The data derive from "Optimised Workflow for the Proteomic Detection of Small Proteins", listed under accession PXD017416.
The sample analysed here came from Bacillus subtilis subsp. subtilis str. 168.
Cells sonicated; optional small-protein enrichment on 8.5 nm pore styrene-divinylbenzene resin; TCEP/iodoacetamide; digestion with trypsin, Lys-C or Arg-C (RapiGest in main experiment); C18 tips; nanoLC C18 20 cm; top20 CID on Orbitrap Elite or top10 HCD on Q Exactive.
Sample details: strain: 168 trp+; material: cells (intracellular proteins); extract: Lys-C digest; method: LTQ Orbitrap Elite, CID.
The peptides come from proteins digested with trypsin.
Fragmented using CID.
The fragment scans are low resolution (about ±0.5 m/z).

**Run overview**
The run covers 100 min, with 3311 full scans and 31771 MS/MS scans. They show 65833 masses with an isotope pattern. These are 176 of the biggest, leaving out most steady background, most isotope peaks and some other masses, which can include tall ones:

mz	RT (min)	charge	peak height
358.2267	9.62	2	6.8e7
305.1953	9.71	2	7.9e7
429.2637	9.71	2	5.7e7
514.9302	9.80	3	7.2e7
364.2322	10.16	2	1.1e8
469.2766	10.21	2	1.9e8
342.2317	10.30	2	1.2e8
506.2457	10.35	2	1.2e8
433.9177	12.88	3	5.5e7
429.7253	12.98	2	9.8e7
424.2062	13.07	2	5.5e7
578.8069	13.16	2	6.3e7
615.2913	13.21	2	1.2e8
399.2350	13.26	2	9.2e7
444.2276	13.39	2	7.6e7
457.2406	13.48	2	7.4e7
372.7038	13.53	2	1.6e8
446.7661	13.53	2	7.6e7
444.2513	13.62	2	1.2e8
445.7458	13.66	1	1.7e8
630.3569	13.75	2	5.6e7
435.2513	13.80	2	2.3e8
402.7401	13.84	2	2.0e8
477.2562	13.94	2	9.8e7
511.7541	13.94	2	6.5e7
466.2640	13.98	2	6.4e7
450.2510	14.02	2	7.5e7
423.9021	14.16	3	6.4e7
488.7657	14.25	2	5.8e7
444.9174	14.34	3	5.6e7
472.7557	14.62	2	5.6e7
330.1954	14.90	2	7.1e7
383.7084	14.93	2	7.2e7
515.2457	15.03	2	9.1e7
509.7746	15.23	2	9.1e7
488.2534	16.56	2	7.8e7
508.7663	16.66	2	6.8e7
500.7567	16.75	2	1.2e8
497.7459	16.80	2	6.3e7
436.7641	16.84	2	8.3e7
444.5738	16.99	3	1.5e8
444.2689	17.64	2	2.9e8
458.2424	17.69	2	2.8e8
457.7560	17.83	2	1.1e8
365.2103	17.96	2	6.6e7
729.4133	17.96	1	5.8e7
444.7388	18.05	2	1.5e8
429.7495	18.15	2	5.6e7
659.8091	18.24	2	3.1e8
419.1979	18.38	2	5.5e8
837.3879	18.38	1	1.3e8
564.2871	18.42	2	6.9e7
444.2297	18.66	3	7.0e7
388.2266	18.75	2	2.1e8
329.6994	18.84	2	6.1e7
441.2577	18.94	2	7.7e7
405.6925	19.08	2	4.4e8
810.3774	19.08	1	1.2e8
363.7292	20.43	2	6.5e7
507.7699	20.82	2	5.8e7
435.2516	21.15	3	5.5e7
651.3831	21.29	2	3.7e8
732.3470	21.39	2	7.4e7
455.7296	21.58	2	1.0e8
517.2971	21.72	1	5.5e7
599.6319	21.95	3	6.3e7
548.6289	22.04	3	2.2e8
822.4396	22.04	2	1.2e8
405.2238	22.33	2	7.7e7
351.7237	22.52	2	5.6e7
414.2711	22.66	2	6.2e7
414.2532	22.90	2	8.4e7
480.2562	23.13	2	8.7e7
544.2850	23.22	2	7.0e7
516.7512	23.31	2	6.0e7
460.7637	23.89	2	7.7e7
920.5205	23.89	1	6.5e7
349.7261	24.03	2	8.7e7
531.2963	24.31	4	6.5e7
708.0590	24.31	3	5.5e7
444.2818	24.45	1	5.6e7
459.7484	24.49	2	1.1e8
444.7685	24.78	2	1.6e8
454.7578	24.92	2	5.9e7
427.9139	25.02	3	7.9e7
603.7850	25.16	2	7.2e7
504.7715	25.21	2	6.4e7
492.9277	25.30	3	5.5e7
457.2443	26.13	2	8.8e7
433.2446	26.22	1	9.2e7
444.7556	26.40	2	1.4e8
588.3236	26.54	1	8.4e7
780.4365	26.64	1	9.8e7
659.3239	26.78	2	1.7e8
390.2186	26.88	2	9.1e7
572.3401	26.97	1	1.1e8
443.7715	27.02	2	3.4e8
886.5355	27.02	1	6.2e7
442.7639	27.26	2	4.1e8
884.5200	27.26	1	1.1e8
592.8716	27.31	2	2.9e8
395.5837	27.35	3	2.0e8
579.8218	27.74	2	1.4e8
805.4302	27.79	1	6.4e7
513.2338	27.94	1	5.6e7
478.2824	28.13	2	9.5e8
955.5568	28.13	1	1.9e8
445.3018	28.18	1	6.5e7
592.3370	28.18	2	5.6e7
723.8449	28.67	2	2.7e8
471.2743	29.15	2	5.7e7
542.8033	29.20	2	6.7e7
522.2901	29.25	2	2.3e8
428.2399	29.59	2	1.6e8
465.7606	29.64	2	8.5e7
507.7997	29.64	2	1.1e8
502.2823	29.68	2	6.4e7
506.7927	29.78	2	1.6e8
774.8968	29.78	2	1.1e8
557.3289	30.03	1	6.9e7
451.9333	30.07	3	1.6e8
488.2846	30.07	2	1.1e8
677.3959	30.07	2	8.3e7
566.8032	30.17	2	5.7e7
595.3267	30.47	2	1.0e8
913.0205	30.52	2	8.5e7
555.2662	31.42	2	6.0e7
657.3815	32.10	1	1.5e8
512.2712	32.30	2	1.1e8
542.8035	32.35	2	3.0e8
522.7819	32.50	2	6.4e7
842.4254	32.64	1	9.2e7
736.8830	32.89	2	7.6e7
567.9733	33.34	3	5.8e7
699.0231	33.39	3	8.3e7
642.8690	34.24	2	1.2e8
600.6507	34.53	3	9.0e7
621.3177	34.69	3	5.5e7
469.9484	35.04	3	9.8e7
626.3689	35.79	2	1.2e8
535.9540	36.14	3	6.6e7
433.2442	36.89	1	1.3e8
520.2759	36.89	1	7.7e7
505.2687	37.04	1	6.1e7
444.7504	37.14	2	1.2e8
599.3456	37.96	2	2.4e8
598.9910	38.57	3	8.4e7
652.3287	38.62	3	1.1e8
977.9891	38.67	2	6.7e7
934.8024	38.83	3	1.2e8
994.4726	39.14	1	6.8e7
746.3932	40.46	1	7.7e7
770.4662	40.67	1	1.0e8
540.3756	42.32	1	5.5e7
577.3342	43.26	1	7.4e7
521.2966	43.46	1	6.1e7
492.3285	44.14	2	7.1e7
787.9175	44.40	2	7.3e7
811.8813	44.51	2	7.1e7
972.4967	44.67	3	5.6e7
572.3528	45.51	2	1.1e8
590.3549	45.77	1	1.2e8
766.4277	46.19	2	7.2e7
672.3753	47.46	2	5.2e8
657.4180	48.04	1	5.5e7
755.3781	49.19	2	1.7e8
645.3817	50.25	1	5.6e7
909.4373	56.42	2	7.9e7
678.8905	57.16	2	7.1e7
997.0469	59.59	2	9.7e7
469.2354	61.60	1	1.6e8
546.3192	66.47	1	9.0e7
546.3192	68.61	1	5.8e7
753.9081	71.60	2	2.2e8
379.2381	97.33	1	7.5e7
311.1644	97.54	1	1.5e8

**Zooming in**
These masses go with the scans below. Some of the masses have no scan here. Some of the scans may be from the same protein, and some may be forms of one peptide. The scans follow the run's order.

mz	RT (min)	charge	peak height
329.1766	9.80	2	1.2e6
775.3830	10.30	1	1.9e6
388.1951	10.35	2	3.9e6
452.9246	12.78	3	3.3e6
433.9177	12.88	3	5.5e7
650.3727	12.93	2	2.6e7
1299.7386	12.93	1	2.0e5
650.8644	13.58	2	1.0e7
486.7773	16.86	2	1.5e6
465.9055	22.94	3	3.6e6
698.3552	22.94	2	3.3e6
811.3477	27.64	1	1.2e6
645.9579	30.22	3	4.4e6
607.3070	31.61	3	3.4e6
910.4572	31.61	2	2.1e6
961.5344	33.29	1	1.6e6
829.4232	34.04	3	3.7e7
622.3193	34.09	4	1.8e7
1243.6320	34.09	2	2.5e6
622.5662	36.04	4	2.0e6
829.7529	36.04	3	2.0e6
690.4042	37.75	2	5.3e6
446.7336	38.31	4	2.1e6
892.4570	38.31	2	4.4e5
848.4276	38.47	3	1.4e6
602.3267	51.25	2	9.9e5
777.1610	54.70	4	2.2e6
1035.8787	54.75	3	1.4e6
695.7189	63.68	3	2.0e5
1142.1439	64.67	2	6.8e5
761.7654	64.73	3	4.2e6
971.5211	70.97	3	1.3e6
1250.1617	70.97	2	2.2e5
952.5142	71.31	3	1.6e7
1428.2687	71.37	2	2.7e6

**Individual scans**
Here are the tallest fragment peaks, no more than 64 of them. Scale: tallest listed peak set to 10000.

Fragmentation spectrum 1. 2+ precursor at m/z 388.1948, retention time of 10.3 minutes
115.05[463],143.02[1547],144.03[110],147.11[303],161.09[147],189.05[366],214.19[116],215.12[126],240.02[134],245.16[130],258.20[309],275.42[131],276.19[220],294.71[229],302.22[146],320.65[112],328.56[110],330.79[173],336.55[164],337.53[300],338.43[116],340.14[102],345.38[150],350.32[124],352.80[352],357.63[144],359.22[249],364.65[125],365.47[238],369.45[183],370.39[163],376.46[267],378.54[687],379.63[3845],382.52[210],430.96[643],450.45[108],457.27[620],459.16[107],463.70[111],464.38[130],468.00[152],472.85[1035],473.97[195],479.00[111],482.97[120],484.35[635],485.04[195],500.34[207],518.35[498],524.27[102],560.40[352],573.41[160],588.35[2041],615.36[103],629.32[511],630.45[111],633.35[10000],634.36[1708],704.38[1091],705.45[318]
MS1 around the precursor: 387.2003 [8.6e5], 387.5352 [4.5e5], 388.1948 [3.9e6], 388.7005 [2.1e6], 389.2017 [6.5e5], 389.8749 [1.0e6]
Candidate: AADELEK
Confidence in the match: fairly high
Next best: none
Protein: Pyruvate dehydrogenase E1 component subunit beta (pdhB, P21882)
Peak identities:
* 115.05 = a2
* 143.02 = b2
* 147.11 = y1
* 276.19 = y2
* 352.80 = y6²⁺
* 359.22 = a4
* 379.63 = precursor-H2O²⁺
* 518.35 = y4
* 629.32 = b6
* 630.45 = b6 M+1
* 633.35 = y5
* 634.36 = y5 M+1
* 704.38 = y6
* 705.45 = y6 M+1

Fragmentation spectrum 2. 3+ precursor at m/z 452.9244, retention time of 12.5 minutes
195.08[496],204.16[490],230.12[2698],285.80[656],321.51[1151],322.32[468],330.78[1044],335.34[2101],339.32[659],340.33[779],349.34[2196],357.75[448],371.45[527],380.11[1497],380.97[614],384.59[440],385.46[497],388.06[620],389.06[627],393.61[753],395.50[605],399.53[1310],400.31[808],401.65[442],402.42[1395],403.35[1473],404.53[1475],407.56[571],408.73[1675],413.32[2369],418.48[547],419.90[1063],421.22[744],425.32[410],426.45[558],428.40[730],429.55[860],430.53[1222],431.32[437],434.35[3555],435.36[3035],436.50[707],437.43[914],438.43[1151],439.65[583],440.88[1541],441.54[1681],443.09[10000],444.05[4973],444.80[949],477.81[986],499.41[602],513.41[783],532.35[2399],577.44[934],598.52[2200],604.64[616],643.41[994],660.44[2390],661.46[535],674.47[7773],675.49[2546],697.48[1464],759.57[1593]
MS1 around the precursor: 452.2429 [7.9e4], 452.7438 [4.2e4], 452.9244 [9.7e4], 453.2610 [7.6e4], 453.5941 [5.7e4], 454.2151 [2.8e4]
Candidate: unidentified

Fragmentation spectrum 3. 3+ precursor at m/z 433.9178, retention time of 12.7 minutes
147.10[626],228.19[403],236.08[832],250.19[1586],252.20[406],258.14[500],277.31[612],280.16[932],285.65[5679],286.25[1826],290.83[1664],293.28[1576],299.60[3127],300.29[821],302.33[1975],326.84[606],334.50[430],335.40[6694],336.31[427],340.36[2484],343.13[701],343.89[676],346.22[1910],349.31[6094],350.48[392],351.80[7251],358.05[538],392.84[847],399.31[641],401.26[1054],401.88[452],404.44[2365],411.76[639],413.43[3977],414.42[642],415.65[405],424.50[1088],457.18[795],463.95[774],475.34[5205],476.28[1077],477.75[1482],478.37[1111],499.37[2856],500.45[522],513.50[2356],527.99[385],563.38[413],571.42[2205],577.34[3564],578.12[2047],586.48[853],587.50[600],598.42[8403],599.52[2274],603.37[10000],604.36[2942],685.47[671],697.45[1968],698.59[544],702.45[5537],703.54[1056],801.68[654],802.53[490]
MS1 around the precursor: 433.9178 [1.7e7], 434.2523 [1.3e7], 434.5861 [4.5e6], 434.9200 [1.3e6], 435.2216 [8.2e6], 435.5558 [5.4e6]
Candidate: TGRAIVVQEAQK
Confidence in the match: high
Next best: none
Protein: Pyruvate dehydrogenase E1 component subunit beta (pdhB, P21882)
Peak identities:
* 147.10 = y1
* 250.19 = b5²⁺
* 290.83 = b6-H2O²⁺
* 299.60 = b6²⁺
* 302.33 = y5²⁺
* 340.36 = b7-H2O²⁺
* 346.22 = y3
* 349.31 = b7²⁺
* 351.80 = y6²⁺
* 401.26 = y7²⁺
* 404.44 = b8-H2O²⁺
* 413.43 = b8²⁺
* 475.34 = y4
* 476.28 = y4 M+1
* 477.75 = b9²⁺
* 499.37 = b5
* 500.45 = b5 M+1
* 513.50 = b10²⁺
* 571.42 = y10²⁺
* 577.34 = b11²⁺
* 598.42 = b6
* 599.52 = b6 M+1
* 603.37 = y5
* 604.36 = y5 M+1
* 697.45 = b7
* 698.59 = b7 M+1
* 702.45 = y6
* 703.54 = y6 M+1

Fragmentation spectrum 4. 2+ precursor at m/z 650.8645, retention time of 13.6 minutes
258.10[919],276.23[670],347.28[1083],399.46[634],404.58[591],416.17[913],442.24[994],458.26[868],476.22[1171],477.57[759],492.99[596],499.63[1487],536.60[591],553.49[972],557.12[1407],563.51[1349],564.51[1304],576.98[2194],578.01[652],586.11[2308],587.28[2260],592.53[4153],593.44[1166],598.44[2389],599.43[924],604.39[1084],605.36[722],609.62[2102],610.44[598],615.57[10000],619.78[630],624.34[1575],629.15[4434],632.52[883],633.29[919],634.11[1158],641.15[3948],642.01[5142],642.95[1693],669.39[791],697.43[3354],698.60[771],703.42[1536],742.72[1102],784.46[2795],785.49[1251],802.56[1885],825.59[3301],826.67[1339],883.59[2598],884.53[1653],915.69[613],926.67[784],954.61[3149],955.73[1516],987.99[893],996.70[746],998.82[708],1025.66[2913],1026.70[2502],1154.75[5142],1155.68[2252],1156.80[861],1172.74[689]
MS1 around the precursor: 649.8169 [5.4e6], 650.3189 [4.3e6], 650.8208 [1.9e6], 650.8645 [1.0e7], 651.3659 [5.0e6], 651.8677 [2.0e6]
Candidate: TGRAIVVQEAQ[+0.9840]K
Confidence in the match: high
Next best: none
Protein: Pyruvate dehydrogenase E1 component subunit beta (pdhB, P21882)
Peak identities:
* 276.23 = y2
* 347.28 = y3
* 458.26 = y4-H2O or y8²⁺
* 476.22 = y4
* 598.44 = b6
* 599.43 = b6 M+1
* 604.39 = y5
* 642.01 = precursor-H2O²⁺
* 697.43 = b7
* 698.60 = b7 M+1
* 703.42 = y6
* 784.46 = y7-H2O
* 802.56 = y7
* 825.59 = b8
* 826.67 = b8 M+1
* 915.69 = y8
* 926.67 = a9
* 954.61 = b9
* 955.73 = b9 M+1
* 1025.66 = b10
* 1154.75 = b11
* 1155.68 = b11 M+1

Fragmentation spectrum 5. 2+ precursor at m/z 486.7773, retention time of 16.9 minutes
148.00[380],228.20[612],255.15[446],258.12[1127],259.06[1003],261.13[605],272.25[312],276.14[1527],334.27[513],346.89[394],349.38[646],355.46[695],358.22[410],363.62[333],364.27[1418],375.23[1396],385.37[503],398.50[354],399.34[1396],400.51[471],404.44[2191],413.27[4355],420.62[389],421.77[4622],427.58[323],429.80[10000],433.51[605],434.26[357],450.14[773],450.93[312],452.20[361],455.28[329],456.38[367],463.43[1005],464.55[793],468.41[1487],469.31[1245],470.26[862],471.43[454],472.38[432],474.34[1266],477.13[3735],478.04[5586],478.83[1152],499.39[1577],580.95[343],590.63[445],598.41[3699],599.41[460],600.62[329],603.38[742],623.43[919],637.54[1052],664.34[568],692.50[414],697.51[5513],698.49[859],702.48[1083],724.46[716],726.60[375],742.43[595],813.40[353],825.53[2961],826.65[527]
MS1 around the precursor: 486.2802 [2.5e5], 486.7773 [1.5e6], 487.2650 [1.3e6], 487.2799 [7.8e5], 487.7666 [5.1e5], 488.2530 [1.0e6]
Relative to scan 3, the neutral mass is about 327.19 Da lighter. The peaks in common include that scan's b5, b6, b7 and b8²⁺. Moved by the same mass: scan 3's y4 to 148.00 (y1 here), y5 to 276.14 (y2 here), y6 to 375.23 (y3 here).
Candidate: TGRAIVVQE
Confidence in the match: high
Next best: none
Protein: Pyruvate dehydrogenase E1 component subunit beta (pdhB, P21882)
Peak identities:
* 148.00 = y1
* 258.12 = y2-H2O
* 276.14 = y2
* 375.23 = y3
* 413.27 = b8²⁺
* 474.34 = y4
* 478.04 = precursor-H2O²⁺
* 499.39 = b5
* 598.41 = b6
* 599.41 = b6 M+1
* 697.51 = b7
* 698.49 = b7 M+1
* 825.53 = b8
* 826.65 = b8 M+1

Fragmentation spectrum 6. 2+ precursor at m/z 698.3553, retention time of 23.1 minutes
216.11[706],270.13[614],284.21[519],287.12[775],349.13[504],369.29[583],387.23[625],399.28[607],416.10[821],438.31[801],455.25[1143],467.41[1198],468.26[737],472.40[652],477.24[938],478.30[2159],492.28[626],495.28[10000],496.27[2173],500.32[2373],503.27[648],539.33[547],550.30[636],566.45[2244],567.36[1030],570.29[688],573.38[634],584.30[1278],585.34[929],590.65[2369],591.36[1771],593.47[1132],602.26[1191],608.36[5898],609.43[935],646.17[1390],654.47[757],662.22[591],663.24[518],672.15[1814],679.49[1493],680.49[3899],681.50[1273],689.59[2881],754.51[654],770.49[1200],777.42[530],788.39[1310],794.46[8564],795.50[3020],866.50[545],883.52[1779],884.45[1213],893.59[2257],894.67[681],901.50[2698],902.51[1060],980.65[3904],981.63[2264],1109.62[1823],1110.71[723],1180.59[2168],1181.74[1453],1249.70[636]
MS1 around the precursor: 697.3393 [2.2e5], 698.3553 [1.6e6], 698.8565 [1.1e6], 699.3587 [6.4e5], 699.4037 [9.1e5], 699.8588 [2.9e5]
Candidate: SQAESVWLPNHK
Confidence in the match: high
Next best: none
Protein: Pyruvate dehydrogenase E1 component subunit beta (pdhB, P21882)
Peak identities:
* 216.11 = b2
* 270.13 = b3-NH3
* 284.21 = y2
* 287.12 = b3
* 399.28 = b4-NH3
* 416.10 = b4
* 477.24 = y4-H2O
* 478.30 = y4-NH3
* 495.28 = y4
* 496.27 = y4 M+1
* 503.27 = b5
* 584.30 = b6-H2O
* 602.26 = b6
* 608.36 = y5
* 609.43 = y5 M+1
* 689.59 = precursor-H2O²⁺
* 777.42 = y6-NH3
* 788.39 = b7
* 794.46 = y6
* 795.50 = y6 M+1
* 883.52 = b8-H2O
* 893.59 = y7
* 894.67 = y7 M+1
* 901.50 = b8
* 902.51 = b8 M+1
* 980.65 = y8
* 981.63 = y8 M+1
* 1109.62 = y9
* 1110.71 = y9 M+1
* 1180.59 = y10
* 1181.74 = y10 M+1
* 1249.70 = b11

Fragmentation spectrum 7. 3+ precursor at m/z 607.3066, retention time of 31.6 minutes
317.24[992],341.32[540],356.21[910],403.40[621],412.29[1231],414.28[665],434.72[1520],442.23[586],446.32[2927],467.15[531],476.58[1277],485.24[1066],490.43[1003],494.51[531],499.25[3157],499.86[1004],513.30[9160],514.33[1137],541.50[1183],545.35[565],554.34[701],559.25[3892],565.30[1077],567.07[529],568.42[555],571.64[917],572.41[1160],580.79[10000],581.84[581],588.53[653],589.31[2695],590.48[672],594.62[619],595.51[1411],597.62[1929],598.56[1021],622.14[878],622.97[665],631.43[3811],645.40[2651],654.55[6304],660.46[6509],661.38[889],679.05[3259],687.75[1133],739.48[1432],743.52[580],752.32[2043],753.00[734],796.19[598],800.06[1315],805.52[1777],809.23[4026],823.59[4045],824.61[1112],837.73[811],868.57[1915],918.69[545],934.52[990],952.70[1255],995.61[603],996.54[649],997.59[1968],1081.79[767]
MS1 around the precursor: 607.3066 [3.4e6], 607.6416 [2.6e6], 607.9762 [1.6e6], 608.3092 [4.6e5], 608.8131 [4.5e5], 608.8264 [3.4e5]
Candidate: RQEVPEEEYTIELGK
Confidence in the match: high
Next best: none
Protein: Pyruvate dehydrogenase E1 component subunit beta (pdhB, P21882)
Peak identities:
* 317.24 = y3
* 403.40 = y7-H2O²⁺
* 412.29 = y7²⁺
* 414.28 = b3
* 434.72 = b7²⁺
* 446.32 = y4
* 490.43 = b8-H2O²⁺
* 499.25 = b8²⁺
* 513.30 = b4
* 514.33 = b4 M+1
* 541.50 = y9²⁺
* 559.25 = y5
* 580.79 = b9²⁺
* 631.43 = b10²⁺
* 645.40 = y11-H2O²⁺
* 654.55 = y11²⁺
* 660.46 = y6
* 661.38 = y6 M+1
* 679.05 = b11-H2O²⁺
* 739.48 = b6
* 743.52 = b12-H2O²⁺
* 752.32 = b12²⁺
* 800.06 = b13-H2O²⁺
* 805.52 = y7-H2O
* 809.23 = b13²⁺
* 823.59 = y7
* 824.61 = y7 M+1
* 837.73 = b14²⁺
* 868.57 = b7
* 952.70 = y8
* 997.59 = b8

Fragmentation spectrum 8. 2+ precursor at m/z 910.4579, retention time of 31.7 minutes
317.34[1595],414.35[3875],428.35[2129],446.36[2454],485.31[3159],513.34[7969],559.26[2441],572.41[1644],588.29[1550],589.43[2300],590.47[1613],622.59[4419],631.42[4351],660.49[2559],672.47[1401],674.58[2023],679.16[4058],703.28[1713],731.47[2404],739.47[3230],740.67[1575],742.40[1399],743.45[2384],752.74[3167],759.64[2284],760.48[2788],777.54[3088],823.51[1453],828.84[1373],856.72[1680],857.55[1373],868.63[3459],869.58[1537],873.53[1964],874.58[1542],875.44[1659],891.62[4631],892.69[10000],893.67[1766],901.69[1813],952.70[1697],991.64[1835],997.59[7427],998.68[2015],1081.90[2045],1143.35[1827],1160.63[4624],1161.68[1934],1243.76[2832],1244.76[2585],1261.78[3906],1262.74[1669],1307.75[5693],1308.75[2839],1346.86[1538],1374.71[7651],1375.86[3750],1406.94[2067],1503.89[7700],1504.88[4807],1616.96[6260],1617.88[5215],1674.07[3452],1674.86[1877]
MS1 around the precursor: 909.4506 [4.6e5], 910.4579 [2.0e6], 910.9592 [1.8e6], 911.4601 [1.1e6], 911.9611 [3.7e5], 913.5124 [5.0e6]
The same neutral mass as scan 7, in a different charge state and at about the same time. Shared peaks include that scan's b10²⁺, b12²⁺, y3, y4, y5, y6, y7 and y8.
Candidate: RQEVPEEEYTIELGK
Confidence in the match: high
Next best: none
Protein: Pyruvate dehydrogenase E1 component subunit beta (pdhB, P21882)
Peak identities:
* 317.34 = y3
* 414.35 = b3
* 428.35 = y4-H2O
* 446.36 = y4
* 513.34 = b4
* 559.26 = y5
* 631.42 = b10²⁺
* 660.49 = y6
* 739.47 = b6
* 740.67 = b6 M+1
* 752.74 = b12²⁺
* 759.64 = y13-H2O²⁺
* 823.51 = y7
* 868.63 = b7
* 869.58 = b7 M+1
* 901.69 = precursor-H2O²⁺
* 952.70 = y8
* 997.59 = b8
* 998.68 = b8 M+1
* 1081.90 = y9
* 1160.63 = b9
* 1161.68 = b9 M+1
* 1243.76 = b10-H2O
* 1261.78 = b10
* 1262.74 = b10 M+1
* 1307.75 = y11
* 1308.75 = y11 M+1
* 1374.71 = b11
* 1375.86 = b11 M+1
* 1406.94 = y12
* 1503.89 = b12
* 1504.88 = b12 M+1
* 1616.96 = b13
* 1617.88 = b13 M+1
* 1674.07 = b14

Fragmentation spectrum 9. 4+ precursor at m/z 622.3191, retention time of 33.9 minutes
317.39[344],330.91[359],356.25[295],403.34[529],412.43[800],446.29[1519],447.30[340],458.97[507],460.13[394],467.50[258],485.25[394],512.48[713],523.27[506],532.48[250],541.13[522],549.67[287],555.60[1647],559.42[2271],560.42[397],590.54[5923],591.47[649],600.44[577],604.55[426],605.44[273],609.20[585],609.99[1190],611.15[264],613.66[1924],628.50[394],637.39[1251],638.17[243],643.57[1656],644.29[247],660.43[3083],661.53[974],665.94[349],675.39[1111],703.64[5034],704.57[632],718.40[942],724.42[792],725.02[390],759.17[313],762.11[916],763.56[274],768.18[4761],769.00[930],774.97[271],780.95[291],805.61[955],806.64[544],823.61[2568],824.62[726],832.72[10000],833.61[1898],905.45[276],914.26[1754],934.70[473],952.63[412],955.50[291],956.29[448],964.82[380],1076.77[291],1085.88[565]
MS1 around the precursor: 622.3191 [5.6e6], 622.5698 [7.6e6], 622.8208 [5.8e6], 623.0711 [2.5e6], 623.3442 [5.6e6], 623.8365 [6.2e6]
Relative to scan 8, this peptide measures about 666.35 Da heavier. Shared peaks include that scan's y3, y4, y5, y6 and y8.
Candidate: LYRSFRQEVPEEEYTIELGK
Confidence in the match: high
Next best: none
Protein: Pyruvate dehydrogenase E1 component subunit beta (pdhB, P21882)
Peak identities:
* 317.39 = y3
* 412.43 = b6²⁺ or y7²⁺
* 446.29 = y4
* 447.30 = y4 M+1
* 555.60 = b13³⁺
* 559.42 = y5
* 560.42 = y5 M+1
* 590.54 = b9²⁺
* 609.99 = b14³⁺
* 643.57 = b15³⁺ or y6-NH3
* 660.43 = y6
* 661.53 = y6 M+1
* 703.64 = b11²⁺
* 762.11 = b18³⁺
* 768.18 = b12²⁺
* 805.61 = b6-H2O or y7-H2O
* 832.72 = y14²⁺ or b13²⁺
* 914.26 = b14²⁺
* 952.63 = y8

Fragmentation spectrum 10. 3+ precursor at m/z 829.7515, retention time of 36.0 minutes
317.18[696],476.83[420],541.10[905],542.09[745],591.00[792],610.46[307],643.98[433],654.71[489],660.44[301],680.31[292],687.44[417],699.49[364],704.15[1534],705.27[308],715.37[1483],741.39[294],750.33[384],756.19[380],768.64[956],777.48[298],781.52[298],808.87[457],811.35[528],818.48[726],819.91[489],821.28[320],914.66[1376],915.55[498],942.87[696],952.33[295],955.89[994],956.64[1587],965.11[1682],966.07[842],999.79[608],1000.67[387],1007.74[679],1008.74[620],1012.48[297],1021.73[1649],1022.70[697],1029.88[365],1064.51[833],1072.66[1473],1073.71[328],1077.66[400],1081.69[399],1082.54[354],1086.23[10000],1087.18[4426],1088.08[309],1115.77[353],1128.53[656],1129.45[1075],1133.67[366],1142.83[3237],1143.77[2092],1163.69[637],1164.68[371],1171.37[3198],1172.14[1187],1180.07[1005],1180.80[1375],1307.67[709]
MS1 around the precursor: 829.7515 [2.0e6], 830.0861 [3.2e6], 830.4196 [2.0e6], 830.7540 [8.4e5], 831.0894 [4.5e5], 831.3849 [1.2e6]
Compared with scan 9, the neutral mass is about 0.99 Da heavier. Recurring here: that scan's b9²⁺, b14²⁺, y3 and y6.
Candidate: LYRSFRQ[+0.9840]EVPEEEYTIELGK
Confidence in the match: medium
Next best: LYRSFR[+0.9840]QEVPEEEYTIELGK (very low); LYR[+0.9840]SFRQEVPEEEYTIELGK (very low)
The peaks do not settle the modification site.
Protein: Pyruvate dehydrogenase E1 component subunit beta (pdhB, P21882)
Peak identities (best match):
* 317.18 = y3
* 591.00 = b9²⁺
* 660.44 = y6
* 704.15 = y12²⁺ or b11²⁺
* 768.64 = y13²⁺ or b12²⁺
* 914.66 = b14²⁺
* 955.89 = b15-H2O²⁺
* 965.11 = b15²⁺
* 1021.73 = b16²⁺
* 1064.51 = b8-NH3 or y9-NH3
* 1086.23 = b17²⁺
* 1142.83 = b18²⁺
* 1171.37 = b19²⁺
* 1180.80 = b9
* 1307.67 = y11

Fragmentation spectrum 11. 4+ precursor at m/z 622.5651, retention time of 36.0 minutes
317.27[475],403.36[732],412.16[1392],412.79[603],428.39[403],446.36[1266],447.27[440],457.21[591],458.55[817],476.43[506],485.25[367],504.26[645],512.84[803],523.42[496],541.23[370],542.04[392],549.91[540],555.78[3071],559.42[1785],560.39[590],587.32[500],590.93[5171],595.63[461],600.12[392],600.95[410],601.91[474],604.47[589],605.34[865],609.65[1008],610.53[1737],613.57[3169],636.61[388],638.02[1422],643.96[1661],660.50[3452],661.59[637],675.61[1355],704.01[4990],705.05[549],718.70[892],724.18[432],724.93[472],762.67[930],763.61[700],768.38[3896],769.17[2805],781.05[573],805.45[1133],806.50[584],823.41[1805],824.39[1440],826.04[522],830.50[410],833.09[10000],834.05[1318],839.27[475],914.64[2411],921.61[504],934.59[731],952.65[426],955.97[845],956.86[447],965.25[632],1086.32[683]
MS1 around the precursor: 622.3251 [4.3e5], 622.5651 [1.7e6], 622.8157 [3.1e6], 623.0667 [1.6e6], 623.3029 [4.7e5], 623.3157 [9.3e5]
Against scan 9, the neutral mass is about 0.98 Da heavier. Recurring here: scan 9's b9²⁺, b13³⁺, b14²⁺, y3, y4, y5 and y6.
Candidate: LYRSFR[+0.9840]QEVPEEEYTIELGK
Confidence in the match: fairly high
Next best: LYR[+0.9840]SFRQEVPEEEYTIELGK (very low)
The peaks do not settle the modification site.
Protein: Pyruvate dehydrogenase E1 component subunit beta (pdhB, P21882)
Peak identities (best match):
* 317.27 = y3
* 428.39 = y4-H2O
* 446.36 = y4
* 447.27 = y4 M+1
* 512.84 = b12³⁺
* 555.78 = b13³⁺
* 559.42 = y5
* 560.39 = y5 M+1
* 590.93 = b9²⁺
* 643.96 = b15³⁺
* 660.50 = y6
* 661.59 = y6 M+1
* 704.01 = y12²⁺ or b11²⁺
* 768.38 = y13²⁺ or b12²⁺
* 805.45 = y7-H2O
* 823.41 = y7
* 914.64 = b14²⁺
* 955.97 = b15-H2O²⁺
* 965.25 = b15²⁺
* 1086.32 = b17²⁺

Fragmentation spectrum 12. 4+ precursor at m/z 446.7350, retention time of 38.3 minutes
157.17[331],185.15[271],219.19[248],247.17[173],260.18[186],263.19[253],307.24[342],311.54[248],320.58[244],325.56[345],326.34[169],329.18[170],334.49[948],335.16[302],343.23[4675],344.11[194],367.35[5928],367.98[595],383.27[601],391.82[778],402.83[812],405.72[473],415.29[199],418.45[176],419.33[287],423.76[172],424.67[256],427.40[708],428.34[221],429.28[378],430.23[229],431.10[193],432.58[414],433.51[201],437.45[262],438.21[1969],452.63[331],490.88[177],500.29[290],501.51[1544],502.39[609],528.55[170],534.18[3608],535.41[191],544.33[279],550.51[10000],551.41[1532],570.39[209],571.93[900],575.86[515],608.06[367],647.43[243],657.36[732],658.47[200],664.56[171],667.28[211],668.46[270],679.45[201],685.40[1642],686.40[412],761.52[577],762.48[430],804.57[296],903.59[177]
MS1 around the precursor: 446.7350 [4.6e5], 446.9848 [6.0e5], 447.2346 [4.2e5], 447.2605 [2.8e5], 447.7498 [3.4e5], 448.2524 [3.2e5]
Candidate: AIRDNDPVVFLEHMK
Confidence in the match: high
Next best: none
Protein: Pyruvate dehydrogenase E1 component subunit beta (pdhB, P21882)
Peak identities:
* 157.17 = a2
* 185.15 = b2
* 343.23 = b6²⁺
* 367.35 = y9³⁺
* 391.82 = b7²⁺
* 402.83 = y6²⁺
* 438.21 = b4-H2O
* 501.51 = y8²⁺
* 534.18 = y13³⁺
* 544.33 = y4
* 550.51 = y9²⁺
* 570.39 = b5
* 571.93 = y14³⁺
* 608.06 = y10²⁺
* 657.36 = y5
* 658.47 = y5 M+1
* 667.28 = b6-H2O
* 685.40 = b6 or b12²⁺
* 804.57 = y6

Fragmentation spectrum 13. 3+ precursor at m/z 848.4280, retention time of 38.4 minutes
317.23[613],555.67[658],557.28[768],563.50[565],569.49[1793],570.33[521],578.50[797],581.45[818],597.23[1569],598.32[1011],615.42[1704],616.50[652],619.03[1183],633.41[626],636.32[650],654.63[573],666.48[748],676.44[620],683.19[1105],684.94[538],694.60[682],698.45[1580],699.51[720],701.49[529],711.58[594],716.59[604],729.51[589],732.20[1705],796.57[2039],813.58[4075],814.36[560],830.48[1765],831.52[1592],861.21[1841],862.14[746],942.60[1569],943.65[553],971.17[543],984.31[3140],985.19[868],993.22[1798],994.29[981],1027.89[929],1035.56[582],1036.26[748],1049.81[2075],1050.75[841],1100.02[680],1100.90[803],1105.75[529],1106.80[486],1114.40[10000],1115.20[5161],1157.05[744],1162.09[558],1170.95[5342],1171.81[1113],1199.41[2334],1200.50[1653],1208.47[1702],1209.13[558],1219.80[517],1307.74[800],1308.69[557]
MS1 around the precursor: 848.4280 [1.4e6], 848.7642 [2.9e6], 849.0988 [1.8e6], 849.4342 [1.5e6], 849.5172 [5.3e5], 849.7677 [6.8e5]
Candidate: unassigned

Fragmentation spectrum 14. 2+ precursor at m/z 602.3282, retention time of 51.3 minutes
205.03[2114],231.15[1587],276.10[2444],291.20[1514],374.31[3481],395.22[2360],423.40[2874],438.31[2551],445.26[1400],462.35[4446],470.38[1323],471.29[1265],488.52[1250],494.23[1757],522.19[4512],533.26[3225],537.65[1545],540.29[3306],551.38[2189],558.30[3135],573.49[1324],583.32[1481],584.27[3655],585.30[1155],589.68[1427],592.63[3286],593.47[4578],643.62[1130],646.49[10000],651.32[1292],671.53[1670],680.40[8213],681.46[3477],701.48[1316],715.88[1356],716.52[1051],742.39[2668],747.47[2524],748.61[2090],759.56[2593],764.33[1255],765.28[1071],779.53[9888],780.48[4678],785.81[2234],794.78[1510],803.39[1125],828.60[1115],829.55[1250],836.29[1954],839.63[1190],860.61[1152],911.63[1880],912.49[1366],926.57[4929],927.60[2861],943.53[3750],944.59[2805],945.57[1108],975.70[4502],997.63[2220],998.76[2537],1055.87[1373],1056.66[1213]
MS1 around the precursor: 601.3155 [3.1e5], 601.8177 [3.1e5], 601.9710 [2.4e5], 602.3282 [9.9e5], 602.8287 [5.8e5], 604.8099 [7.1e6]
Candidate: DIDTIIASVEK
Confidence in the match: high
Next best: none
Protein: Pyruvate dehydrogenase E1 component subunit beta (pdhB, P21882)
Peak identities:
* 276.10 = y2
* 445.26 = b4
* 462.35 = y4
* 488.52 = y9²⁺
* 533.26 = y5
* 540.29 = b5-H2O
* 558.30 = b5
* 593.47 = precursor-H2O²⁺
* 646.49 = y6
* 671.53 = b6
* 742.39 = b7
* 759.56 = y7
* 829.55 = b8
* 860.61 = y8
* 975.70 = y9

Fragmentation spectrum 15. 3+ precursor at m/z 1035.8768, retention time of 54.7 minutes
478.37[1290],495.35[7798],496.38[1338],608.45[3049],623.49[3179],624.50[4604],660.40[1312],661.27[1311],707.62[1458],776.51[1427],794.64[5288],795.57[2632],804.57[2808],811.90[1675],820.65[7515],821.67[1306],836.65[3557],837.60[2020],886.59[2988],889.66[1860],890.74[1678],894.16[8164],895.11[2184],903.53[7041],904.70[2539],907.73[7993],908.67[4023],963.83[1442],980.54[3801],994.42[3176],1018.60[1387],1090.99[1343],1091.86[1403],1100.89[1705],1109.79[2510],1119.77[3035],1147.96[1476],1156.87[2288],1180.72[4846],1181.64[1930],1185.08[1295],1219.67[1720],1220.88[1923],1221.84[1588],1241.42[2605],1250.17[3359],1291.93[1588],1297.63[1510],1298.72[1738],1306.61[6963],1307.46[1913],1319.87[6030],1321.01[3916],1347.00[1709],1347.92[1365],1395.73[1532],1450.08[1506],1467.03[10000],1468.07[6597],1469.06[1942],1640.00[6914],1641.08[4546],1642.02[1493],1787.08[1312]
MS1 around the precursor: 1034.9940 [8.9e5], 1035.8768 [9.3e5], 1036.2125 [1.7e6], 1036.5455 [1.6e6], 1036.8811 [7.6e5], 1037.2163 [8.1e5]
Against scan 6, the neutral mass is about 1709.91 Da heavier. The peaks in common include that scan's y4, y5, y6, y8, y9 and y10.
Candidate: EAPVLRVAAPDTVFPFSQAESVWLPNHK
Confidence in the match: high
Next best: none
Protein: Pyruvate dehydrogenase E1 component subunit beta (pdhB, P21882)
Peak identities:
* 478.37 = y4-NH3
* 495.35 = y4
* 496.38 = y4 M+1
* 608.45 = y5
* 776.51 = y6-H2O
* 794.64 = y6
* 795.57 = y6 M+1
* 820.65 = y14²⁺
* 836.65 = b8
* 837.60 = b8 M+1
* 889.66 = b9-H2O
* 894.16 = y15²⁺
* 907.73 = b9
* 908.67 = b9 M+1
* 963.83 = b18²⁺
* 980.54 = y8
* 994.42 = y17²⁺
* 1109.79 = y9
* 1119.77 = b11
* 1147.96 = b22-H2O²⁺
* 1156.87 = b22²⁺
* 1180.72 = y10
* 1181.64 = y10 M+1
* 1220.88 = y22²⁺ or b12
* 1298.72 = y23²⁺
* 1306.61 = b24²⁺
* 1319.87 = b13
* 1321.01 = b13 M+1
* 1467.03 = b14
* 1468.07 = b14 M+1
* 1640.00 = y14
* 1641.08 = y14 M+1
* 1787.08 = y15

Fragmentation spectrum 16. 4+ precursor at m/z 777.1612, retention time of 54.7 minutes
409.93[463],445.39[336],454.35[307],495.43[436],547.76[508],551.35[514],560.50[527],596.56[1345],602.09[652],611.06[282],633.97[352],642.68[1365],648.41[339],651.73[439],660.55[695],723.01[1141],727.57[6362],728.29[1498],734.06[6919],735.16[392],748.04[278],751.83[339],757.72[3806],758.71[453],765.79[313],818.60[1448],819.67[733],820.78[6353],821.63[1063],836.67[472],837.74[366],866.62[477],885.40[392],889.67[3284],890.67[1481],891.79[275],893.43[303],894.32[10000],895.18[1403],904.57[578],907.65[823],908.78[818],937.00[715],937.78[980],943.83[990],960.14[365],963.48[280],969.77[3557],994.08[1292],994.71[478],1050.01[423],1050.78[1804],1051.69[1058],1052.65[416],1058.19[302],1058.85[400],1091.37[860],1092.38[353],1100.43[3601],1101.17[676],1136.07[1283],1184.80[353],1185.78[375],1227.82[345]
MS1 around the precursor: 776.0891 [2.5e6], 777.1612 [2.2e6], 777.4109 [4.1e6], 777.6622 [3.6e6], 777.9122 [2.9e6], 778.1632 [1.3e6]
Same neutral mass as scan 15, in a different charge state and at about the same time. Shared peaks include scan 15's b8, b9, y4, y14²⁺, y15²⁺ and y17²⁺.
Candidate: EAPVLRVAAPDTVFPFSQAESVWLPNHK
Confidence in the match: fairly high
Next best: none
Protein: Pyruvate dehydrogenase E1 component subunit beta (pdhB, P21882)
Peak identities:
* 495.43 = y4
* 596.56 = y15³⁺
* 648.41 = b6-H2O
* 734.06 = b14²⁺
* 757.72 = y20³⁺
* 818.60 = b8-H2O
* 819.67 = b8-H2O M+1
* 820.78 = y14²⁺
* 836.67 = b8
* 889.67 = b9-H2O
* 890.67 = b9-H2O M+1
* 893.43 = y7
* 894.32 = y15²⁺
* 907.65 = b9
* 943.83 = y16²⁺
* 994.08 = y17²⁺
* 1100.43 = y19²⁺

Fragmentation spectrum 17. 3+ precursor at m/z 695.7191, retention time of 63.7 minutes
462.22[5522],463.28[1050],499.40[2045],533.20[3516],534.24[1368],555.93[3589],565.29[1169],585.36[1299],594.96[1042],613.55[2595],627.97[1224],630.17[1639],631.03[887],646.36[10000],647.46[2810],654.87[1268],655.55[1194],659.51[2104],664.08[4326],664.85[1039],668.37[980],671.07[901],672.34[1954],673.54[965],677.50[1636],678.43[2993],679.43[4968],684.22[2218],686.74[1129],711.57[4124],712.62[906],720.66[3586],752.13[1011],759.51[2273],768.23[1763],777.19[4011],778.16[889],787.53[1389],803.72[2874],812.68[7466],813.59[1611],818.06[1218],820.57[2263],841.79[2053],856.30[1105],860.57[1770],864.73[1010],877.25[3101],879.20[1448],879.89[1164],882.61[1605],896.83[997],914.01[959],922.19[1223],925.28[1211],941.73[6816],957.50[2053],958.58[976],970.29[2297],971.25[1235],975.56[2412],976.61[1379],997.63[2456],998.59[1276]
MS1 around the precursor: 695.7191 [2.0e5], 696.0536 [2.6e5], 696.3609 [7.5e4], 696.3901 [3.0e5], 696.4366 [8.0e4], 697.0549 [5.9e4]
Compared with scan 14, this peptide measures about 881.49 Da heavier. Recurring here: that scan's y4, y5, y6, y7, y8 and y9.
Candidate: DLRTVSPLDIDTIIASVEK
Confidence in the match: high
Next best: none
Protein: Pyruvate dehydrogenase E1 component subunit beta (pdhB, P21882)
Peak identities:
* 462.22 = y4
* 463.28 = y4 M+1
* 499.40 = b9²⁺
* 533.20 = y5
* 534.24 = y5 M+1
* 555.93 = b10²⁺
* 585.36 = b5
* 613.55 = b11²⁺
* 646.36 = y6
* 647.46 = y6 M+1
* 664.08 = b12²⁺
* 672.34 = b6
* 711.57 = b13-H2O²⁺
* 720.66 = b13²⁺
* 759.51 = y7
* 777.19 = b14²⁺
* 812.68 = b15²⁺
* 860.57 = y8
* 970.29 = b18²⁺
* 975.56 = y9
* 976.61 = y9 M+1
* 997.63 = b9
* 998.59 = b9 M+1

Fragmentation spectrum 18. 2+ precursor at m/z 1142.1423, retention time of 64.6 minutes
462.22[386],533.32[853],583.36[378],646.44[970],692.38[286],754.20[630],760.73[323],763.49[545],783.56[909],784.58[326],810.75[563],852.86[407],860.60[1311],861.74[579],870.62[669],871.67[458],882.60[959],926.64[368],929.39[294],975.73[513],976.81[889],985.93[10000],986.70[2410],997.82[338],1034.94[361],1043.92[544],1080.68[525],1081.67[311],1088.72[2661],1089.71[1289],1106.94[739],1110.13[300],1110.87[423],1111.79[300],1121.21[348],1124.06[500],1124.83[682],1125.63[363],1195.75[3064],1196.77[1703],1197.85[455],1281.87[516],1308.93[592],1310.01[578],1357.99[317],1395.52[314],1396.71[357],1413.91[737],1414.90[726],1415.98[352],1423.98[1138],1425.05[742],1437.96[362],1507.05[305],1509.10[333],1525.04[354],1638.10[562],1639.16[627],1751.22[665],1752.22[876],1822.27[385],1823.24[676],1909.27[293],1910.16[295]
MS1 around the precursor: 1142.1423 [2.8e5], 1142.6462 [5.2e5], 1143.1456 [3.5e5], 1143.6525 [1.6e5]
Against scan 17, the neutral mass is about 198.13 Da heavier. Recurring here: that scan's y4, y5, y6, y8 and y9. Moved by the same mass: scan 17's b5 to 783.56 (b7 here), b6 to 870.62 (b8 here), b9 to 1195.75 (b11 here).
Candidate: VVDLRTVSPLDIDTIIASVEK
Confidence in the match: high
Next best: none
Protein: Pyruvate dehydrogenase E1 component subunit beta (pdhB, P21882)
Peak identities:
* 462.22 = y4
* 533.32 = y5
* 583.36 = b5
* 646.44 = y6
* 783.56 = b7
* 784.58 = b7 M+1
* 860.60 = y8
* 861.74 = y8 M+1
* 870.62 = b8
* 871.67 = b8 M+1
* 975.73 = y9
* 976.81 = y18-H2O²⁺
* 985.93 = y18²⁺
* 1080.68 = b10
* 1081.67 = b10 M+1
* 1088.72 = y10
* 1089.71 = y10 M+1
* 1195.75 = b11
* 1196.77 = b11 M+1
* 1308.93 = b12
* 1310.01 = b12 M+1
* 1413.91 = y13
* 1414.90 = y13 M+1
* 1423.98 = b13
* 1425.05 = b13 M+1
* 1507.05 = b14-H2O
* 1525.04 = b14
* 1638.10 = b15
* 1639.16 = b15 M+1
* 1751.22 = b16
* 1752.22 = b16 M+1
* 1822.27 = b17
* 1909.27 = b18
* 1910.16 = b18 M+1

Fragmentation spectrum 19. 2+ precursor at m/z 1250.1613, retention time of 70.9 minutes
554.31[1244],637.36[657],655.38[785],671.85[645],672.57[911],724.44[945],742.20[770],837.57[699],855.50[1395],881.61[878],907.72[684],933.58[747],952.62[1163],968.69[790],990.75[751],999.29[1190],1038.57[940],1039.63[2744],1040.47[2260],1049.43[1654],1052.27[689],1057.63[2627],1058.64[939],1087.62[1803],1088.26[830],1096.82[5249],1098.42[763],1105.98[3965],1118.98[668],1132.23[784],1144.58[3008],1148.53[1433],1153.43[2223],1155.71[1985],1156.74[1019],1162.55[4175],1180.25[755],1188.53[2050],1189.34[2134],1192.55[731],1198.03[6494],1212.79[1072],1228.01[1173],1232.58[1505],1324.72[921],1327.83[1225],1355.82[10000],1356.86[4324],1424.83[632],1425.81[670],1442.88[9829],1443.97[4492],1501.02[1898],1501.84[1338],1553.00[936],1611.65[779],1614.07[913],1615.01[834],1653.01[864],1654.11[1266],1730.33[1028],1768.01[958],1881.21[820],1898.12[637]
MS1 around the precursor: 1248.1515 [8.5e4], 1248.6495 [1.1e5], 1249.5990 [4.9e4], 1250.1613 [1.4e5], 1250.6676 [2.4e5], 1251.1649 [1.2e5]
Candidate: DGISAEVVDLRTVSPLDIDTIIAS
Confidence in the match: high
Next best: none
Protein: Pyruvate dehydrogenase E1 component subunit beta (pdhB, P21882)
Peak identities:
* 655.38 = b7-NH3
* 672.57 = b7
* 742.20 = y14-H2O²⁺
* 1039.63 = y10-H2O
* 1040.47 = y10-H2O M+1
* 1057.63 = y10
* 1058.64 = y10 M+1
* 1096.82 = b21-H2O²⁺
* 1105.98 = b21²⁺
* 1144.58 = y11
* 1155.71 = b11
* 1156.74 = b11 M+1
* 1162.55 = b22²⁺
* 1198.03 = b23²⁺
* 1327.83 = a13
* 1355.82 = b13
* 1356.86 = b13 M+1
* 1424.83 = b14-H2O
* 1425.81 = b14-NH3
* 1442.88 = b14
* 1443.97 = b14 M+1
* 1501.02 = y14
* 1501.84 = y14 M+1
* 1614.07 = y15
* 1615.01 = y15 M+1
* 1653.01 = b16
* 1768.01 = b17
* 1881.21 = b18

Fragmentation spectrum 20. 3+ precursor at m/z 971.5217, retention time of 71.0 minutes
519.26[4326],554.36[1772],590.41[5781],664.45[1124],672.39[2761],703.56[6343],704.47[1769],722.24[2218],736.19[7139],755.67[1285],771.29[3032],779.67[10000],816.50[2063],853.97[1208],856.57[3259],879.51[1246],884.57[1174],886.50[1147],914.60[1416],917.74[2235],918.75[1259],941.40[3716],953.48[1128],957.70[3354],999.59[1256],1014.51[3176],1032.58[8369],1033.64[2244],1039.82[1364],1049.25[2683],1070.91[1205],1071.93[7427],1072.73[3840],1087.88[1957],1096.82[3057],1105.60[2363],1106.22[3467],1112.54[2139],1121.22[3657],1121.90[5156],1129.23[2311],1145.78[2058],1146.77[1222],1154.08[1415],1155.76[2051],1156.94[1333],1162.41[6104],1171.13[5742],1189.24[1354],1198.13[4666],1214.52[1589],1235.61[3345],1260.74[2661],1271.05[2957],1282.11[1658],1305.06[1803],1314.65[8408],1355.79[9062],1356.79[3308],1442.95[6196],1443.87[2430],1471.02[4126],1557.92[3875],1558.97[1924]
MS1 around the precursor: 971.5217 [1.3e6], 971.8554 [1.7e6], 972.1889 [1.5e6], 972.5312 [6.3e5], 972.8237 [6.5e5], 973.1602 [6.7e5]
Compared with scan 19, the neutral mass is about 413.24 Da heavier. The two peak together, so the shorter may have broken off the longer in the ion source. Shared peaks include that scan's b7, b11, b13, b14, b21²⁺, b22²⁺ and b23²⁺. Moved by the same mass: scan 19's y10 to 1471.02 (y13 here), y11 to 1557.92 (y14 here).
Candidate: DGISAEVVDLRTVSPLDIDTIIASVE[+57.0215]K
Confidence in the match: medium
Next best: none
Protein: Pyruvate dehydrogenase E1 component subunit beta (pdhB, P21882), if the peptide is right
Peak identities:
* 519.26 = y4
* 590.41 = y5
* 672.39 = b7
* 703.56 = y6
* 704.47 = y6 M+1
* 722.24 = b14²⁺
* 736.19 = y13²⁺
* 771.29 = b8
* 779.67 = y14²⁺
* 816.50 = y7
* 879.51 = y16²⁺
* 884.57 = b17²⁺
* 886.50 = b9
* 914.60 = y25³⁺
* 917.74 = y8
* 918.75 = y8 M+1
* 941.40 = b18²⁺
* 957.70 = y17²⁺
* 999.59 = b10
* 1014.51 = y18²⁺
* 1032.58 = y9
* 1033.64 = y9 M+1
* 1049.25 = b20²⁺
* 1071.93 = y19²⁺
* 1096.82 = b21-H2O²⁺
* 1105.60 = b21²⁺
* 1121.22 = y20²⁺
* 1145.78 = y10
* 1146.77 = y10 M+1
* 1155.76 = b11
* 1156.94 = b11 M+1
* 1162.41 = b22²⁺
* 1171.13 = y21²⁺
* 1198.13 = b23²⁺
* 1235.61 = y22²⁺
* 1260.74 = y11
* 1271.05 = y23²⁺
* 1314.65 = y24²⁺
* 1355.79 = b13
* 1356.79 = b13 M+1
* 1442.95 = b14
* 1443.87 = b14 M+1
* 1471.02 = y13
* 1557.92 = y14
* 1558.97 = y14 M+1

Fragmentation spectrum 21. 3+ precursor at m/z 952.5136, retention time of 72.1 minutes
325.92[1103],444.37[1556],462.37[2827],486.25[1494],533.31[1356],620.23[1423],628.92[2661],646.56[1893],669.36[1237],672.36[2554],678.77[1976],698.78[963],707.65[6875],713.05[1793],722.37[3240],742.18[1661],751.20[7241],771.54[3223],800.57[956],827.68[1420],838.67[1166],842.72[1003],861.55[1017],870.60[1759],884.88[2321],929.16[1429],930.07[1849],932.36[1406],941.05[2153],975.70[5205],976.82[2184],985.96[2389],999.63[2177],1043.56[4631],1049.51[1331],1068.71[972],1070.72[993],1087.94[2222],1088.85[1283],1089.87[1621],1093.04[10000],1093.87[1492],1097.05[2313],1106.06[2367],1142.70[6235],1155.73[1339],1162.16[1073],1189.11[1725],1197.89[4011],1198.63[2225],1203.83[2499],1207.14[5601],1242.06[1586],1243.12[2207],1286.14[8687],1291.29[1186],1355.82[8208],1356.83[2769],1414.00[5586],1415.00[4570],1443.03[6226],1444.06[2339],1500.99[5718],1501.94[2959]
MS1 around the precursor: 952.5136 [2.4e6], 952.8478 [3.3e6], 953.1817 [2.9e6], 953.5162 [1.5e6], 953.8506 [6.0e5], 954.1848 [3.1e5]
Against scan 19, this peptide measures about 356.21 Da heavier. Shared peaks include scan 19's b7, b11, b13, b14, b21²⁺, b22²⁺ and b23²⁺. Shifted by that mass: scan 19's y10 to 1414.00 (y13 here), y11 to 1500.99 (y14 here).
Candidate: DGISAEVVDLRTVSPLDIDTIIASVEK
Confidence in the match: high
Next best: none
Protein: Pyruvate dehydrogenase E1 component subunit beta (pdhB, P21882)
Peak identities:
* 444.37 = b5
* 462.37 = y4
* 533.31 = y5
* 628.92 = b12²⁺
* 646.56 = y6
* 672.36 = b7
* 678.77 = b13²⁺
* 707.65 = y13²⁺
* 713.05 = b14-H2O²⁺
* 722.37 = b14²⁺
* 742.18 = y14-H2O²⁺
* 751.20 = y14²⁺
* 771.54 = b8
* 800.57 = y15²⁺
* 884.88 = b17²⁺
* 929.16 = y17²⁺
* 932.36 = b18-H2O²⁺
* 941.05 = b18²⁺
* 975.70 = y9
* 976.82 = y9 M+1
* 985.96 = y18²⁺
* 999.63 = b10
* 1043.56 = y19²⁺
* 1049.51 = b20²⁺
* 1070.72 = y10-H2O
* 1093.04 = y20²⁺
* 1106.06 = b21²⁺
* 1155.73 = b11
* 1162.16 = b22²⁺
* 1197.89 = b23²⁺
* 1203.83 = y11
* 1207.14 = y22²⁺
* 1286.14 = y24²⁺
* 1355.82 = b13
* 1356.83 = b13 M+1
* 1414.00 = y13
* 1415.00 = y13 M+1
* 1443.03 = b14
* 1444.06 = b14 M+1
* 1500.99 = y14
* 1501.94 = y14 M+1

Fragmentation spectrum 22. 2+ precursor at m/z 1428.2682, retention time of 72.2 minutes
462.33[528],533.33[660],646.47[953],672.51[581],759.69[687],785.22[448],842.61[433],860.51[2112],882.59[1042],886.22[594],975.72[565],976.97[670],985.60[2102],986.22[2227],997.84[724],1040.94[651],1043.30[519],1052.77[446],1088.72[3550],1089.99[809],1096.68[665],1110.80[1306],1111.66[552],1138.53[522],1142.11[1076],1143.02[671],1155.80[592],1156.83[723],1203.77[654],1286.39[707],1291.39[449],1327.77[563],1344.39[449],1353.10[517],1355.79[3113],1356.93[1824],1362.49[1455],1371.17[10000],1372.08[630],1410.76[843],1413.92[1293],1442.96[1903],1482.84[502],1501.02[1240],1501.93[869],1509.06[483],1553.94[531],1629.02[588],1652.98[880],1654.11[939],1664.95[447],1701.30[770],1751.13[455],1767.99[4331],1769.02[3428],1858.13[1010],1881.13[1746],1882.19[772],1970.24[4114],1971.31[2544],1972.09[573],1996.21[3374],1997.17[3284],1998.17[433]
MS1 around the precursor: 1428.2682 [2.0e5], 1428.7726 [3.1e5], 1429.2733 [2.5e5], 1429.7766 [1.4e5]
The same neutral mass as scan 21, at another charge and at about the same time. Recurring here: scan 21's y5, y6, y9, y11, y13, y14, y18²⁺ and y19²⁺.
Candidate: DGISAEVVDLRTVSPLDIDTIIASVEK
Confidence in the match: high
Next best: none
Protein: Pyruvate dehydrogenase E1 component subunit beta (pdhB, P21882)
Peak identities:
* 462.33 = y4
* 533.33 = y5
* 646.47 = y6
* 672.51 = b7
* 759.69 = y7
* 842.61 = y8-H2O
* 860.51 = y8
* 975.72 = y9
* 985.60 = y18²⁺
* 1043.30 = y19²⁺
* 1088.72 = y10
* 1138.53 = b11-NH3
* 1142.11 = y21²⁺
* 1155.80 = b11
* 1203.77 = y11
* 1327.77 = a13
* 1355.79 = b13
* 1356.93 = b13 M+1
* 1371.17 = y26²⁺
* 1413.92 = y13
* 1442.96 = b14
* 1482.84 = y14-H2O
* 1501.02 = y14
* 1501.93 = y14 M+1
* 1652.98 = b16
* 1654.11 = b16 M+1
* 1751.13 = b17-NH3
* 1767.99 = b17
* 1769.02 = b17 M+1
* 1881.13 = b18
* 1882.19 = b18 M+1
* 1970.24 = y18
* 1971.31 = y18 M+1
* 1996.21 = b19
* 1997.17 = b19 M+1

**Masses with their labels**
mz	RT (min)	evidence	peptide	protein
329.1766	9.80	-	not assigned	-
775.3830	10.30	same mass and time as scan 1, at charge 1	AADELEK	pdhB
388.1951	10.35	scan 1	AADELEK	pdhB
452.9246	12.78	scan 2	not assigned	-
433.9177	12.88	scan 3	TGRAIVVQEAQK	pdhB
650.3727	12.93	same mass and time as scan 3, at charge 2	TGRAIVVQEAQK	pdhB
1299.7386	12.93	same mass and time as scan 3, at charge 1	TGRAIVVQEAQK	pdhB
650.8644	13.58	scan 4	TGRAIVVQEAQ[+0.9840]K	pdhB
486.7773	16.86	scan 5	TGRAIVVQE	pdhB
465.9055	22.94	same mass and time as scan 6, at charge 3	SQAESVWLPNHK	pdhB
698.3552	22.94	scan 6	SQAESVWLPNHK	pdhB
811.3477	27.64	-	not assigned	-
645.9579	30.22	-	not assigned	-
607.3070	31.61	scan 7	RQEVPEEEYTIELGK	pdhB
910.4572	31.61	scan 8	RQEVPEEEYTIELGK	pdhB
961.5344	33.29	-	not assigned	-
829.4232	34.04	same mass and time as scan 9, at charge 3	LYRSFRQEVPEEEYTIELGK	pdhB
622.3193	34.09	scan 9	LYRSFRQEVPEEEYTIELGK	pdhB
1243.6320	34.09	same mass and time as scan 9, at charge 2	LYRSFRQEVPEEEYTIELGK	pdhB
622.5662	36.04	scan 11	LYRSFR[+0.9840]QEVPEEEYTIELGK (site uncertain)	pdhB
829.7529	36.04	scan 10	LYRSFRQ[+0.9840]EVPEEEYTIELGK (site uncertain)	pdhB
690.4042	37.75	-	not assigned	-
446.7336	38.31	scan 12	AIRDNDPVVFLEHMK	pdhB
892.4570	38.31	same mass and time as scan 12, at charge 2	AIRDNDPVVFLEHMK	pdhB
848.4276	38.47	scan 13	not assigned	-
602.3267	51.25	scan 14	DIDTIIASVEK	pdhB
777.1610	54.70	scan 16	EAPVLRVAAPDTVFPFSQAESVWLPNHK	pdhB
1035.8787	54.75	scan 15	EAPVLRVAAPDTVFPFSQAESVWLPNHK	pdhB
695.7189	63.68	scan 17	DLRTVSPLDIDTIIASVEK	pdhB
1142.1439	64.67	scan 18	VVDLRTVSPLDIDTIIASVEK	pdhB
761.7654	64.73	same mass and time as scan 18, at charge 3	VVDLRTVSPLDIDTIIASVEK	pdhB
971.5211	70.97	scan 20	DGISAEVVDLRTVSPLDIDTIIASVE[+57.0215]K (uncertain)	pdhB, if the peptide is right
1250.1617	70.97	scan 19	DGISAEVVDLRTVSPLDIDTIIAS	pdhB
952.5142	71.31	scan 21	DGISAEVVDLRTVSPLDIDTIIASVEK	pdhB
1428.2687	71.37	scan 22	DGISAEVVDLRTVSPLDIDTIIASVEK	pdhB

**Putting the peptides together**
- Scans 1, 3, 4, 5, 6, 7, 8, 9, 10, 11, 12, 14, 15, 16, 17, 18, 19, 21 and 22: 13 peptides of Pyruvate dehydrogenase E1 component subunit beta (pdhB, P21882). These scans cover residues 161-195, 220-265 and 286-313 of its 325 residues. Scan 20 may belong here too.